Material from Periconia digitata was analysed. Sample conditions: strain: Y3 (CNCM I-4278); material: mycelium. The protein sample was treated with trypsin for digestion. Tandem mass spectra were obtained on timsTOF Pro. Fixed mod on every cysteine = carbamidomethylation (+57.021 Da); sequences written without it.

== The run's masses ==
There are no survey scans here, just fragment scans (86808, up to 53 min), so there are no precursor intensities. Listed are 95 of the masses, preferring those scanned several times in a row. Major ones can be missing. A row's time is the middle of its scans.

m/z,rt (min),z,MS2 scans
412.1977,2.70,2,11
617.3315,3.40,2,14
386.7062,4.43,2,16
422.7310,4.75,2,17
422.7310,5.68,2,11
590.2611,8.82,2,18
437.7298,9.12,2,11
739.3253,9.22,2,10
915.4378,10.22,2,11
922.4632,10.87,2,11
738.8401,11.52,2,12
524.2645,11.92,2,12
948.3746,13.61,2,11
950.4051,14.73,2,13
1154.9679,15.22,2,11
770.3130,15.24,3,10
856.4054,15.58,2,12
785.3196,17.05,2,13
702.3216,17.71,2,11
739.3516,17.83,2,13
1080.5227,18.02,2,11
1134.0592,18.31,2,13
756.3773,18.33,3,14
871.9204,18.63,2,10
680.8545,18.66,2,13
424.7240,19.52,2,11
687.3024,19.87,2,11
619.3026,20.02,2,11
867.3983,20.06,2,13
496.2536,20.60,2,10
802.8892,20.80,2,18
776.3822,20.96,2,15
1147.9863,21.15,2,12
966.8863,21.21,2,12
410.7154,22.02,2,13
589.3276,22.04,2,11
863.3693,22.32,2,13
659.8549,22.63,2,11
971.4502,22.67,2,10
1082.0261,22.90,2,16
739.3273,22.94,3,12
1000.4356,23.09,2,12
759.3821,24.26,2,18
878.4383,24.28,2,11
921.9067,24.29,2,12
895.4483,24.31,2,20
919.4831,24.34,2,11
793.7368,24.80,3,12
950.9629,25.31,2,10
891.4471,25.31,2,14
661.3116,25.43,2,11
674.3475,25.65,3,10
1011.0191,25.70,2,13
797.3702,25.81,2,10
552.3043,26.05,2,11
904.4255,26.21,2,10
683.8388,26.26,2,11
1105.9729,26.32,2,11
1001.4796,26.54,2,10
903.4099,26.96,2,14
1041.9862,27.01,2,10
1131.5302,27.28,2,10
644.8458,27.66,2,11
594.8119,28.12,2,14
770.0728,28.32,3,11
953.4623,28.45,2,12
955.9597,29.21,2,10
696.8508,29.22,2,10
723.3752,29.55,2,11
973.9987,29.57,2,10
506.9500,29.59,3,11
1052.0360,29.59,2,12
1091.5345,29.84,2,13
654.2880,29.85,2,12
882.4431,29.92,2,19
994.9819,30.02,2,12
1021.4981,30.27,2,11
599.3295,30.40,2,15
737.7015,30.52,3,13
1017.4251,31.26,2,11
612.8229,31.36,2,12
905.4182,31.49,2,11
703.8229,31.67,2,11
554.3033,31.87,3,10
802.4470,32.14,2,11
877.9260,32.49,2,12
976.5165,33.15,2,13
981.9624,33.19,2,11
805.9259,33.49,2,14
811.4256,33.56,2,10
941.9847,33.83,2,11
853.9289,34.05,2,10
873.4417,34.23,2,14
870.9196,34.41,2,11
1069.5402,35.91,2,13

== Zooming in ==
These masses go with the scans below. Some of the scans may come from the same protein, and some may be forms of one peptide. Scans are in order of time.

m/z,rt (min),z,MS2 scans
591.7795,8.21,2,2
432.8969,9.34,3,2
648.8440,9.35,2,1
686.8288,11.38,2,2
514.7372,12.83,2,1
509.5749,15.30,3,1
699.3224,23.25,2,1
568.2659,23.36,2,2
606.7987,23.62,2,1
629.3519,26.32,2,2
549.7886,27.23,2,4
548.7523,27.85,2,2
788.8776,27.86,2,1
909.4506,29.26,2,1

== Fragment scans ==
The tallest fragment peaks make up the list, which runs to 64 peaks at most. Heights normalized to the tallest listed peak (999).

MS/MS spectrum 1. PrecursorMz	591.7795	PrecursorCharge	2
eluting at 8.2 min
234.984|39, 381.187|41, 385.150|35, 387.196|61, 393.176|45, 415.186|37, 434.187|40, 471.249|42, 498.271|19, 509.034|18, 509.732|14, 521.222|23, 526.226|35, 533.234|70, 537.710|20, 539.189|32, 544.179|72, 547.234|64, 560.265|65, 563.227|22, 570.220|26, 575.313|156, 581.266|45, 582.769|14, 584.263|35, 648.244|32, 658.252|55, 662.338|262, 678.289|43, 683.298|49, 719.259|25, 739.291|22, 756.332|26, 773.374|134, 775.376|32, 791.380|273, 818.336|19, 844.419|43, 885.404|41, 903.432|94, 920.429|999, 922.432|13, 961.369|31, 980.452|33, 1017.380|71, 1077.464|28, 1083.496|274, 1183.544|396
Candidate: VYEESGGNVTK
ID confidence: near certain, 99%
Fragment ions: 387.196 (y8-H2O^2+), 521.222 (b4), 575.313 (y6), 582.769 (prec-H2O^2+), 662.338 (y7), 773.374 (y8-H2O), 791.380 (y8), 818.336 (b8-H2O), 920.429 (y9), 1083.496 (y10)

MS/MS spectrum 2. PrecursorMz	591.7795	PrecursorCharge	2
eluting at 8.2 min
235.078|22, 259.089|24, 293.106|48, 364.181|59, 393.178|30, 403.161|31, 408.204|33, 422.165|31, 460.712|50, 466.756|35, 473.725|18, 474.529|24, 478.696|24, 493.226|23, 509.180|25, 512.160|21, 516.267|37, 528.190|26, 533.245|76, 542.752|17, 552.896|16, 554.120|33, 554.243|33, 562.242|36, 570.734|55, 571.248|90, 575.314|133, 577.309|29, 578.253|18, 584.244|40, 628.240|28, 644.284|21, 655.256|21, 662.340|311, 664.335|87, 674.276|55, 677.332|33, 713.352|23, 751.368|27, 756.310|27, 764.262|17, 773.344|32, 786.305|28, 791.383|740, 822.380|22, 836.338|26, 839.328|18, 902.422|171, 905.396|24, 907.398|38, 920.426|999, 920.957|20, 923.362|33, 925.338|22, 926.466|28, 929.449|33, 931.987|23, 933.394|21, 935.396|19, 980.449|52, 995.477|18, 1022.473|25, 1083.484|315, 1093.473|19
The same precursor as scan 1 and at about the same time. The peaks in common include scan 1's y6, y7, y8, y9 and y10.
Candidate: VYEESGGNVTK
ID confidence: near certain, 99%
Fragment ions: 259.089 (int. EE), 364.181 (a3), 460.712 (y9^2+), 509.180 (int. YEES), 533.245 (y10-H2O^2+), 575.314 (y6), 662.340 (y7), 791.383 (y8), 836.338 (b8), 902.422 (y9-H2O), 920.426 (y9), 935.396 (b9), 1083.484 (y10)

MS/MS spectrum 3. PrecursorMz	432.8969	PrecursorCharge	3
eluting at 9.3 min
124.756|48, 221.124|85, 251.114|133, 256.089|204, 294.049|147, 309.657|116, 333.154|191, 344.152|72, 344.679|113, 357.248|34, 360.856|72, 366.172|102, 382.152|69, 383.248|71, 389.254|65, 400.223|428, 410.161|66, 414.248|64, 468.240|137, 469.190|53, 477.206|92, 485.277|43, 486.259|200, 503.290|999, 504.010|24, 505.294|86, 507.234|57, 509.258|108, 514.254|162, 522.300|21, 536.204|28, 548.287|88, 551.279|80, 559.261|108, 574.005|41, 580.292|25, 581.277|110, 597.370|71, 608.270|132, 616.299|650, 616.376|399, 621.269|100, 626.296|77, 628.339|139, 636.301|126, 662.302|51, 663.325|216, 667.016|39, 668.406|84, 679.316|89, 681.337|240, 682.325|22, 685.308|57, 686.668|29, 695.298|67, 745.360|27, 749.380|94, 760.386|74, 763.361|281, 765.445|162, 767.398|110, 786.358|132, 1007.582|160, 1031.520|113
Candidate: TVHQNTINTIR
ID confidence: very likely, 85%
Alternatives: anything else [long shot, 15%]
Fragment ions: 389.254 (y3), 485.277 (y4-H2O), 486.259 (y4-NH3), 503.290 (y4), 580.292 (b5), 616.376 (y5), 663.325 (b6-H2O), 681.337 (b6)

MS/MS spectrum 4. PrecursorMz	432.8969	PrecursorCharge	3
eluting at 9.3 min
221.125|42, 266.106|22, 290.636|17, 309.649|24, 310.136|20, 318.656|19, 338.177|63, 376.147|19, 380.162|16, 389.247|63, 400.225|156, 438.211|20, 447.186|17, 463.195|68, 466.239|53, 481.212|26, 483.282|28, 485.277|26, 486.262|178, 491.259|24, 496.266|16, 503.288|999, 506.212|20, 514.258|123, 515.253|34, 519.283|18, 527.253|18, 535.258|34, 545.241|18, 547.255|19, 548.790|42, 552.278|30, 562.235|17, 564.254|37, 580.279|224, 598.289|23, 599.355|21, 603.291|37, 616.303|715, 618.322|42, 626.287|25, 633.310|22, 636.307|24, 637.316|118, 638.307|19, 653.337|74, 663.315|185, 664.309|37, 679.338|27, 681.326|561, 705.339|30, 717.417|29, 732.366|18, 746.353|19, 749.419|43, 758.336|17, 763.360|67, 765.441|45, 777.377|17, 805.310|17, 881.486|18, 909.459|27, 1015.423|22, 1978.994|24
The same precursor as scan 3 and at about the same time. Shared peaks include scan 3's b5, b6, y3 and y4.
Candidate: TVHQNTINTIR
ID confidence: very likely, 90%
Fragment ions: 338.177 (b3), 380.162 (int. HQN), 389.247 (y3), 466.239 (b4), 481.212 (int. HQNT), 485.277 (y4-H2O), 486.262 (y4-NH3), 503.288 (y4), 548.790 (y9^2+), 580.279 (b5), 663.315 (b6-H2O), 681.326 (b6), 717.417 (y6), 777.377 (b7-NH3)
Further peaks fit a co-eluting peptide: TFTDPQR (2+, m/z 432.71): 400.225 (y3), 515.253 (y4), 616.303 (y5), 763.360 (y6)

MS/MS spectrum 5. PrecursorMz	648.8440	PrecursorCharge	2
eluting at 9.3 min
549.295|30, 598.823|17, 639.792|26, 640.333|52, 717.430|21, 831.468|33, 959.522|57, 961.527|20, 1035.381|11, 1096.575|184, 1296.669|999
Candidate: TVHQNTINTIR
ID confidence: very likely, 90%
Fragment ions: 640.333 (prec-NH3^2+), 717.430 (y6), 831.468 (y7), 959.522 (y8), 1096.575 (y9)

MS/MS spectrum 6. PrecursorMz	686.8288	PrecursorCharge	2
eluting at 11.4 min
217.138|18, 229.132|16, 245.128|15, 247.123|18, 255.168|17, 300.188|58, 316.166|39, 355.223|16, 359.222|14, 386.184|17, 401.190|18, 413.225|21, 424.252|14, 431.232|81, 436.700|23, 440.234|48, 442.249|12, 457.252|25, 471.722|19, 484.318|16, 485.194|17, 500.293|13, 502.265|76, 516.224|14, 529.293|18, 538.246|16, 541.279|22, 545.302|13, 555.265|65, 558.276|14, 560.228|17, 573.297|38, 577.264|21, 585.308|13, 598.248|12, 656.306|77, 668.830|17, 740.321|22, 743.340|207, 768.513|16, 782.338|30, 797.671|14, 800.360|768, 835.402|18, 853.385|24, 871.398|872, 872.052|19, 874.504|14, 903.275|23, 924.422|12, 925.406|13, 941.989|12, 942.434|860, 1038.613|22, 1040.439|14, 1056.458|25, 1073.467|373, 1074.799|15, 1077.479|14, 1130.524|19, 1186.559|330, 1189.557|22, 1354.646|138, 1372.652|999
Candidate: SVLMAAGSTDGHAR
ID confidence: near certain, 99%
Fragment ions: 229.132 (y2-NH3), 300.188 (b3), 316.166 (int. LMA), 413.225 (b4-H2O), 431.232 (b4), 440.234 (y4), 471.722 (y10^2+), 502.265 (b5), 555.265 (y5), 573.297 (b6), 656.306 (y6), 743.340 (y7), 782.338 (y8-H2O), 800.360 (y8), 853.385 (y9-H2O), 871.398 (y9), 924.422 (y10-H2O), 925.406 (y10-NH3), 942.434 (y10), 1056.458 (y11-NH3), 1073.467 (y11), 1186.559 (y12), 1372.652 (prec)

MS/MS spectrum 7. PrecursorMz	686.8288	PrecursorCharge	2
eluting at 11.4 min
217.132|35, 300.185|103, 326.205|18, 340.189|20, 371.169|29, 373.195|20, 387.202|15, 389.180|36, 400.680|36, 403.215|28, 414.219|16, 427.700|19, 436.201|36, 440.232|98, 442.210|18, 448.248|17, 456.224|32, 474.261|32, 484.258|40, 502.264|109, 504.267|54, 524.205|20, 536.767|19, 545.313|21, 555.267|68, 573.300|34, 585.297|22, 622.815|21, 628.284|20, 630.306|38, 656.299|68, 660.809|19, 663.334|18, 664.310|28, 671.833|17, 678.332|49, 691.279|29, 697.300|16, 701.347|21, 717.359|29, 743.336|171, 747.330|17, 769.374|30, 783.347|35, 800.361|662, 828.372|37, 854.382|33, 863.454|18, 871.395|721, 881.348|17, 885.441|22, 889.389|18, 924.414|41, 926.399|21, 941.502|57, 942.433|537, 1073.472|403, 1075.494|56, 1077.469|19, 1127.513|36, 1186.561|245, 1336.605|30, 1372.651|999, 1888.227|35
Same precursor as scan 6 and at about the same time. The peaks in common include that scan's y5, y6, y7, y8, y9, y10, y11 and y12.
Candidate: SVLMAAGSTDGHAR
ID confidence: near certain, 99%
Fragment ions: 300.185 (b3), 387.202 (int. LMAA), 400.680 (y8^2+), 436.201 (y9^2+), 440.232 (y4), 484.258 (b5-H2O), 502.264 (b5), 555.267 (y5), 573.300 (b6), 656.299 (y6), 717.359 (b8), 743.336 (y7), 783.347 (y8-NH3), 800.361 (y8), 854.382 (y9-NH3), 871.395 (y9), 924.414 (y10-H2O), 942.433 (y10), 1073.472 (y11), 1127.513 (b12), 1186.561 (y12), 1372.651 (prec)

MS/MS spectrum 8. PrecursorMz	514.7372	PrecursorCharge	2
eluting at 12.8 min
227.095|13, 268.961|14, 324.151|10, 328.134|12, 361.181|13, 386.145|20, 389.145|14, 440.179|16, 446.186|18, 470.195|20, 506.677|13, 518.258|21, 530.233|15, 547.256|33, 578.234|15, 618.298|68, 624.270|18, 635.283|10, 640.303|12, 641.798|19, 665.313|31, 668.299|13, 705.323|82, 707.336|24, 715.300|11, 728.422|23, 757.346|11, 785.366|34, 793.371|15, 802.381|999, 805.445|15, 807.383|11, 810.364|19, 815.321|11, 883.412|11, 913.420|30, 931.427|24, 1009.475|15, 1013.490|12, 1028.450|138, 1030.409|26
Candidate: PEPSAWGER
ID confidence: near certain, 99%
Fragment ions: 324.151 (b3), 361.181 (y3), 530.233 (y4-NH3), 547.256 (y4), 618.298 (y5), 640.303 (a6), 668.299 (b6), 705.323 (y6), 785.366 (y7-NH3), 802.381 (y7), 913.420 (y8-H2O), 931.427 (y8)

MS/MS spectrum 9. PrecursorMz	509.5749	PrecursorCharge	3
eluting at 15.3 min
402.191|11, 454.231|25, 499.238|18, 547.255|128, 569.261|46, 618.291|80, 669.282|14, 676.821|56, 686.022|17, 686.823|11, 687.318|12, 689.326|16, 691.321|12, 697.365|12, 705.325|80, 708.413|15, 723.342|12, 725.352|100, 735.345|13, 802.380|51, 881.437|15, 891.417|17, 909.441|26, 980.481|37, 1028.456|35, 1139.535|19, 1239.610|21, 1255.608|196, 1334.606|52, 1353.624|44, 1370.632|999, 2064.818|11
Against scan 8, this peptide measures about 498.24 Da heavier. Shared peaks include scan 8's y4, y5, y6 and y7.
Candidate: GVDARPEPSAWGER
ID confidence: near certain, 99%
Fragment ions: 547.255 (y4), 618.291 (y5), 676.821 (b13^2+), 687.318 (y6-H2O), 705.325 (y6), 725.352 (b7), 735.345 (y13^2+), 802.380 (y7), 881.437 (a9), 891.417 (b9-H2O), 909.441 (b9), 980.481 (b10), 1028.456 (y9), 1255.608 (y11), 1334.606 (b13-H2O), 1353.624 (y12-NH3), 1370.632 (y12)

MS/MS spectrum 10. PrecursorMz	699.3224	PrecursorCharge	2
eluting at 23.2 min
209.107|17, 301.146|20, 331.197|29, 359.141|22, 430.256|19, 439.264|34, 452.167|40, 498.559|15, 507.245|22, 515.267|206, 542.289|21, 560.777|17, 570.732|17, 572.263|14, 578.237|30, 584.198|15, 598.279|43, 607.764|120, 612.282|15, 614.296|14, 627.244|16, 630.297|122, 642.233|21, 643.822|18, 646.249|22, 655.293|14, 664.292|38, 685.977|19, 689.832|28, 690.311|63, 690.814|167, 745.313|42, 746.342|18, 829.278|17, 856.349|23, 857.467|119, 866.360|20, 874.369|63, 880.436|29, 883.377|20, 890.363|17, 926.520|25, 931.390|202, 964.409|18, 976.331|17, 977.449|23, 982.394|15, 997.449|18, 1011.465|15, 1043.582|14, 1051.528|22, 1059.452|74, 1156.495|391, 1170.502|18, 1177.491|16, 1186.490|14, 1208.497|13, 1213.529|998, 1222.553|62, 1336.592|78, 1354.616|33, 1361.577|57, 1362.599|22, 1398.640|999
Candidate: no reliable match

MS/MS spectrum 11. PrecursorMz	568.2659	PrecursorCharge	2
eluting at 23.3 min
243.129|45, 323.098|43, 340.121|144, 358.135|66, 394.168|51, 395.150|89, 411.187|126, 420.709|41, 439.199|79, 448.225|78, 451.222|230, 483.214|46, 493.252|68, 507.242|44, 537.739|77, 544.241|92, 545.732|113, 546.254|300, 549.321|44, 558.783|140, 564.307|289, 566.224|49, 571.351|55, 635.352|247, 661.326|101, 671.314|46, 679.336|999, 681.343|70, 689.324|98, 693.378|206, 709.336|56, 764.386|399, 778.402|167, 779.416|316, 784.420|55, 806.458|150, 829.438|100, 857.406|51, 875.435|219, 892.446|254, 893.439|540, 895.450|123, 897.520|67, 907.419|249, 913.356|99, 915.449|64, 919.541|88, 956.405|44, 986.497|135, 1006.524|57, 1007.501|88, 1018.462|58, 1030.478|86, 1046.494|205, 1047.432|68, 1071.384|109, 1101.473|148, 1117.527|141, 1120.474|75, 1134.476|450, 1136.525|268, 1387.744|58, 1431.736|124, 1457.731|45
Candidate: ENNVDLFER
ID confidence: near certain, 99%
Fragment ions: 340.121 (b3-H2O), 358.135 (b3), 451.222 (y3), 564.307 (y4), 661.326 (y5-H2O), 679.336 (y5), 778.402 (y6), 892.446 (y7)

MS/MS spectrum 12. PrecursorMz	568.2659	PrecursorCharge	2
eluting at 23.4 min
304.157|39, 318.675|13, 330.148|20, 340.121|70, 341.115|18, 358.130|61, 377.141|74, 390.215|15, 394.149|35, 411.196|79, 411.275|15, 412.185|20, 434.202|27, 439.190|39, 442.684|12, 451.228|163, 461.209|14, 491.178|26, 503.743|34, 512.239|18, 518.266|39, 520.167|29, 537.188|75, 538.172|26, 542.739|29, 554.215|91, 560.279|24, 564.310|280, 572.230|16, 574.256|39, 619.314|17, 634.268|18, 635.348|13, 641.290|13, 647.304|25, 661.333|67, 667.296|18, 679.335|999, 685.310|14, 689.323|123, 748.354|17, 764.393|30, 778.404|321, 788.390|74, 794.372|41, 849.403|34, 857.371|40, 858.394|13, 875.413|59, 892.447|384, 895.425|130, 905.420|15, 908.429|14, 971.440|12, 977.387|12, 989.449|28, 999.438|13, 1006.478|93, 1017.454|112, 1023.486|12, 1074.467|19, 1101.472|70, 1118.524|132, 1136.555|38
Same precursor as scan 11 and at about the same time. The peaks in common include scan 11's b3, y3, y4, y5, y6 and y7.
Candidate: ENNVDLFER
ID confidence: near certain, 99%
Fragment ions: 304.157 (y2), 340.121 (b3-H2O), 358.130 (b3), 434.202 (y3-NH3), 439.190 (b4-H2O), 451.228 (y3), 503.743 (y8^2+), 554.215 (b5-H2O), 564.310 (y4), 572.230 (b5), 661.333 (y5-H2O), 667.296 (b6-H2O), 679.335 (y5), 685.310 (b6), 778.404 (y6), 875.413 (y7-NH3), 892.447 (y7), 989.449 (y8-NH3), 1006.478 (y8)
Further peaks fit a co-eluting peptide: LQTFEGAGWK (2+, m/z 568.78): 518.266 (y5), 794.372 (y7), 895.425 (y8), 1023.486 (y9)

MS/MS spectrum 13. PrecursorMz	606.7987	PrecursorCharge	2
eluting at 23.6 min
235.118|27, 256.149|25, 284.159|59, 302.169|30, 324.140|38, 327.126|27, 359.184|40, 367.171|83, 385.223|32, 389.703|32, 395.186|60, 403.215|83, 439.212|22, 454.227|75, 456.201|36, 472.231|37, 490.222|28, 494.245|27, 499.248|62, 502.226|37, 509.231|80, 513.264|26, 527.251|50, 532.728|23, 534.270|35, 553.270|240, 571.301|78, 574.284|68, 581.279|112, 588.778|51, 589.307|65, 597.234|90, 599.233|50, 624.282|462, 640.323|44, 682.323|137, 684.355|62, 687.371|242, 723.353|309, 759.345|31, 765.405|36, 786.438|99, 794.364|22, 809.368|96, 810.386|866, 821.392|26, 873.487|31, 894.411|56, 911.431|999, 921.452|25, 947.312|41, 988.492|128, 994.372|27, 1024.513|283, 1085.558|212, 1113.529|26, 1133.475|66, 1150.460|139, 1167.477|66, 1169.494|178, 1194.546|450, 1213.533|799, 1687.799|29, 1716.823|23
Candidate: STITSVAWHPN
ID confidence: near certain, 99%
Fragment ions: 235.118 (int. HP), 284.159 (b3-H2O), 302.169 (b3), 367.171 (y3), 403.215 (b4), 472.231 (b5-H2O), 494.245 (int. VAWH), 571.301 (b6-H2O), 589.307 (b6), 624.282 (y5), 723.353 (y6), 810.386 (y7), 894.411 (y8-NH3), 911.431 (y8), 1024.513 (y9)

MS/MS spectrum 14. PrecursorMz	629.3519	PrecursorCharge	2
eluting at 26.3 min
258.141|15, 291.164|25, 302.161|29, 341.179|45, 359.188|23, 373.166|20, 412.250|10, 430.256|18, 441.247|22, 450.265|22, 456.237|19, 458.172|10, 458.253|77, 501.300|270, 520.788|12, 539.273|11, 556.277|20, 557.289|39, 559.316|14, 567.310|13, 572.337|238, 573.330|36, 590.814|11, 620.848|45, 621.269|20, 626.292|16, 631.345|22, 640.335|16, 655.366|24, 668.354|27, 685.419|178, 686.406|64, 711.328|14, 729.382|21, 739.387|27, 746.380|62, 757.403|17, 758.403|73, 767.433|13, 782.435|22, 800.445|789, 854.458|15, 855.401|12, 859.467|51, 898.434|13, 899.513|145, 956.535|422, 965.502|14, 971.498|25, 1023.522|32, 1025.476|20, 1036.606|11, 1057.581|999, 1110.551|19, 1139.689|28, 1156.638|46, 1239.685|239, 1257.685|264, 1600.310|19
Candidate: TVTGVDIAPISGK
ID confidence: near certain, 99%
Fragment ions: 258.141 (int. VTG), 291.164 (y3), 341.179 (b4-H2O), 359.188 (b4), 373.166 (int. TGVD), 450.265 (y9^2+), 458.253 (b5), 501.300 (y5), 572.337 (y6), 668.354 (b7-H2O), 685.419 (y7), 739.387 (b8-H2O), 757.403 (b8), 782.435 (y8-H2O), 800.445 (y8), 854.458 (b9), 899.513 (y9), 956.535 (y10), 1057.581 (y11), 1156.638 (y12)

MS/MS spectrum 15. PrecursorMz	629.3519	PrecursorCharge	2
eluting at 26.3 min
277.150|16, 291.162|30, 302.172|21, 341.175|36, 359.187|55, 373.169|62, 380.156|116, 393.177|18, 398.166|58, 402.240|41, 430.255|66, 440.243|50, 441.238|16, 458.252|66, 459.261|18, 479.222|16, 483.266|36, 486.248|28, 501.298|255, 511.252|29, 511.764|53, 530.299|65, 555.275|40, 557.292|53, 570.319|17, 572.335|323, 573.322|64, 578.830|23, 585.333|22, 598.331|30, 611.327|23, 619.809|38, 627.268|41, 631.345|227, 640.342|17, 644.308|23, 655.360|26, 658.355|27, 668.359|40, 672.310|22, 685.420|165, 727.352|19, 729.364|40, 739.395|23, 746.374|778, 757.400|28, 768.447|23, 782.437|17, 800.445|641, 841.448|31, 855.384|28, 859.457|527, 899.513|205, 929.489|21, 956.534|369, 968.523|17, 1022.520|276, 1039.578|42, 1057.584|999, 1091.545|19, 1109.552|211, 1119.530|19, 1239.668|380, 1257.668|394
Same precursor as scan 14 and at about the same time. The peaks in common include scan 14's y3, y5, y6, y7, y8, y9, y10 and y11.
Candidate: TVTGVDIAPISGK
ID confidence: near certain, 99%
Fragment ions: 291.162 (y3), 302.172 (b3), 341.175 (b4-H2O), 359.187 (b4), 373.169 (int. TGVD), 440.243 (b5-H2O), 458.252 (b5), 501.298 (y5), 555.275 (b6-H2O), 570.319 (y12-NH3^2+), 572.335 (y6), 578.830 (y12^2+), 668.359 (b7-H2O), 685.420 (y7), 739.395 (b8-H2O), 757.400 (b8), 782.437 (y8-H2O), 800.445 (y8), 899.513 (y9), 956.534 (y10), 1039.578 (y11-H2O), 1057.584 (y11)

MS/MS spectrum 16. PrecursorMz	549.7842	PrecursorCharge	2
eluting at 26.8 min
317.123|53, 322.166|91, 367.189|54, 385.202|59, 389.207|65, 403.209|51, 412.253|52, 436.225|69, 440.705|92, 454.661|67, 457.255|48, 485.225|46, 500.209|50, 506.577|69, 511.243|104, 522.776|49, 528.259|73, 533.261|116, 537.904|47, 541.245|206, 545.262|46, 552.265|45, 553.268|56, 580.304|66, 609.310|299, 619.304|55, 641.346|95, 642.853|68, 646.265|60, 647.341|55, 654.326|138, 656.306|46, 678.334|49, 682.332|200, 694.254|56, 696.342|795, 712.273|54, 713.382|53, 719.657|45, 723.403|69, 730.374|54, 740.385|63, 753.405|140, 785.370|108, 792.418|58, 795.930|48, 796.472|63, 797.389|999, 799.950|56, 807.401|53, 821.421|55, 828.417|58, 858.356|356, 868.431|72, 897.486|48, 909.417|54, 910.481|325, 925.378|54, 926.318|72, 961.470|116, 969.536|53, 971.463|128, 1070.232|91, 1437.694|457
Relative to scan 13, the neutral mass is about 114.03 Da lighter. Moved by the same mass: that scan's y6 to 609.310 (y5 here), y7 to 696.342 (y6 here), y8 to 797.389 (y7 here), y9 to 910.481 (y8 here).
Candidate: STITSVAWHP
ID confidence: likely, 70%
Alternatives: anything else [long shot, 30%]
Fragment ions: 385.202 (b4-H2O), 609.310 (y5), 678.334 (y6-H2O), 696.342 (y6), 797.389 (y7), 828.417 (b8-H2O), 910.481 (y8)

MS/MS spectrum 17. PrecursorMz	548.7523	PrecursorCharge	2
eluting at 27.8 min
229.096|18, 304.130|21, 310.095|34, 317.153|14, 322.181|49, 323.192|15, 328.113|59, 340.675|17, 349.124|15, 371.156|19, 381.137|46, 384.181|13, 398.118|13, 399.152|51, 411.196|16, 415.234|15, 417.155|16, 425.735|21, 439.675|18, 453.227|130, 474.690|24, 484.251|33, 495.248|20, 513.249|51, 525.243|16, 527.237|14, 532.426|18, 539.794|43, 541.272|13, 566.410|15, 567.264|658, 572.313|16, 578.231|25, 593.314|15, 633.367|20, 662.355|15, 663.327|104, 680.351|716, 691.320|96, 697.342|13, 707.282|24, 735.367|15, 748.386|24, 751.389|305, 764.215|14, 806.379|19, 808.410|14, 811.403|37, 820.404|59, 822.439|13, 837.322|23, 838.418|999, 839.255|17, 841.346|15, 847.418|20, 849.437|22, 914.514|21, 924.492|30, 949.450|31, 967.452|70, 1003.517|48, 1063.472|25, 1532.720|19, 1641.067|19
Candidate: EESALNMFR
ID confidence: near certain, 99%
Fragment ions: 322.181 (y2), 328.113 (b3-H2O), 340.675 (y5^2+), 399.152 (b4-H2O), 411.196 (y7-NH3^2+), 417.155 (b4), 453.227 (y3), 567.264 (y4), 663.327 (y5-NH3), 680.351 (y5), 751.389 (y6), 820.404 (y7-H2O), 838.418 (y7), 949.450 (y8-H2O), 967.452 (y8)

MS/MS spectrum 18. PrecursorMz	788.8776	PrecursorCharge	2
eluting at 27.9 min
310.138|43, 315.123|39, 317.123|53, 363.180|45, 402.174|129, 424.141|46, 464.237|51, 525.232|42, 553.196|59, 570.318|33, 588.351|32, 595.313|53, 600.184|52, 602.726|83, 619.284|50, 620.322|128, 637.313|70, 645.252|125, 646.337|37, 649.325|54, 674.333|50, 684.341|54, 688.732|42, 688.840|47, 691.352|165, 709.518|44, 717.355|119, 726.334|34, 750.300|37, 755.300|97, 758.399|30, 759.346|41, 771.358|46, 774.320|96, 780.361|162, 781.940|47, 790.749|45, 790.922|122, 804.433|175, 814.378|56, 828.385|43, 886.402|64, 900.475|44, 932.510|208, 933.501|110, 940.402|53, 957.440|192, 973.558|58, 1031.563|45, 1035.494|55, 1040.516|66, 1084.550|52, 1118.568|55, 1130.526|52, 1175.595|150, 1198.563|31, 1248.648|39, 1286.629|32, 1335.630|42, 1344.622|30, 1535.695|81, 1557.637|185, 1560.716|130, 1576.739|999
Candidate: GSEQGWQLAGSLESK
ID confidence: very likely, 90%
Fragment ions: 363.180 (y3), 620.322 (y6), 645.252 (b6), 674.333 (y7-NH3), 691.352 (y7), 755.300 (b7-H2O), 780.361 (prec-NH3^2+), 804.433 (y8), 886.402 (b8), 932.510 (y9), 940.402 (b9-NH3), 957.440 (b9), 1118.568 (y10), 1175.595 (y11), 1286.629 (y12-NH3), 1576.739 (prec)

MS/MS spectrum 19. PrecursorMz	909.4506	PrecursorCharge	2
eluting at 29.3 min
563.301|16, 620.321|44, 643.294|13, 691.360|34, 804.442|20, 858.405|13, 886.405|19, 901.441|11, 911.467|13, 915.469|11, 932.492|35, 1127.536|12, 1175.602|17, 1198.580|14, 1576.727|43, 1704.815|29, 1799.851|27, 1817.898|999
Relative to scan 18, the neutral mass is about 241.15 Da heavier. The peaks in common include that scan's y6, y7, y8, y9 and y11. Shifted by that mass: that scan's b6 to 886.405 (b8 here), b8 to 1127.536 (b10 here), b9 to 1198.580 (b11 here).
Candidate: LQGSEQGWQLAGSLESK
ID confidence: very likely, 90%
Fragment ions: 563.301 (y5), 620.321 (y6), 643.294 (b6), 691.360 (y7), 804.442 (y8), 858.405 (a8), 886.405 (b8), 915.469 (y9-NH3), 932.492 (y9), 1127.536 (b10), 1175.602 (y11), 1198.580 (b11), 1704.815 (y16), 1817.898 (prec)

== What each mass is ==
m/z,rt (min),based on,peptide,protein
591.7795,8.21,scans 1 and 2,VYEESGGNVTK,Actin-related protein 2/3 complex subunit (A0A9W4UV15)
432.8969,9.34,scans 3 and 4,TVHQNTINTIR,Actin-related protein 2/3 complex subunit (A0A9W4UV15)
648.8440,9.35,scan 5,TVHQNTINTIR,Actin-related protein 2/3 complex subunit (A0A9W4UV15)
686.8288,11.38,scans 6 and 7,SVLMAAGSTDGHAR,Actin-related protein 2/3 complex subunit (A0A9W4UV15)
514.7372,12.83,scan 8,PEPSAWGER,Actin-related protein 2/3 complex subunit (A0A9W4UV15)
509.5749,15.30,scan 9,GVDARPEPSAWGER,Actin-related protein 2/3 complex subunit (A0A9W4UV15)
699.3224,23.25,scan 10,not assigned,-
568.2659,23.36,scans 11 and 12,ENNVDLFER,Actin-related protein 2/3 complex subunit (A0A9W4UV15)
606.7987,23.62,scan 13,STITSVAWHPN,Actin-related protein 2/3 complex subunit (A0A9W4UV15)
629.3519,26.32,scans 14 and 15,TVTGVDIAPISGK,Actin-related protein 2/3 complex subunit (A0A9W4UV15)
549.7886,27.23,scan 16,STITSVAWHP (uncertain),"Actin-related protein 2/3 complex subunit (A0A9W4UV15), if the peptide is right"
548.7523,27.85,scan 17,EESALNMFR,Actin-related protein 2/3 complex subunit (A0A9W4UV15)
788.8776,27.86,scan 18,GSEQGWQLAGSLESK,Actin-related protein 2/3 complex subunit (A0A9W4UV15)
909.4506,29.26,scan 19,LQGSEQGWQLAGSLESK,Actin-related protein 2/3 complex subunit (A0A9W4UV15)

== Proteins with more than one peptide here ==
- Scans 1, 2, 3, 4, 5, 6, 7, 8, 9, 11, 12, 13, 14, 15, 17, 18 and 19: 11 peptides of Actin-related protein 2/3 complex subunit (PDIGIT_LOCUS14867, A0A9W4UV15). These scans cover residues 31-39, 56-68, 145-169, 177-190, 277-293, 303-311 and 327-348 of its 363 residues. Scan 16 may belong here too.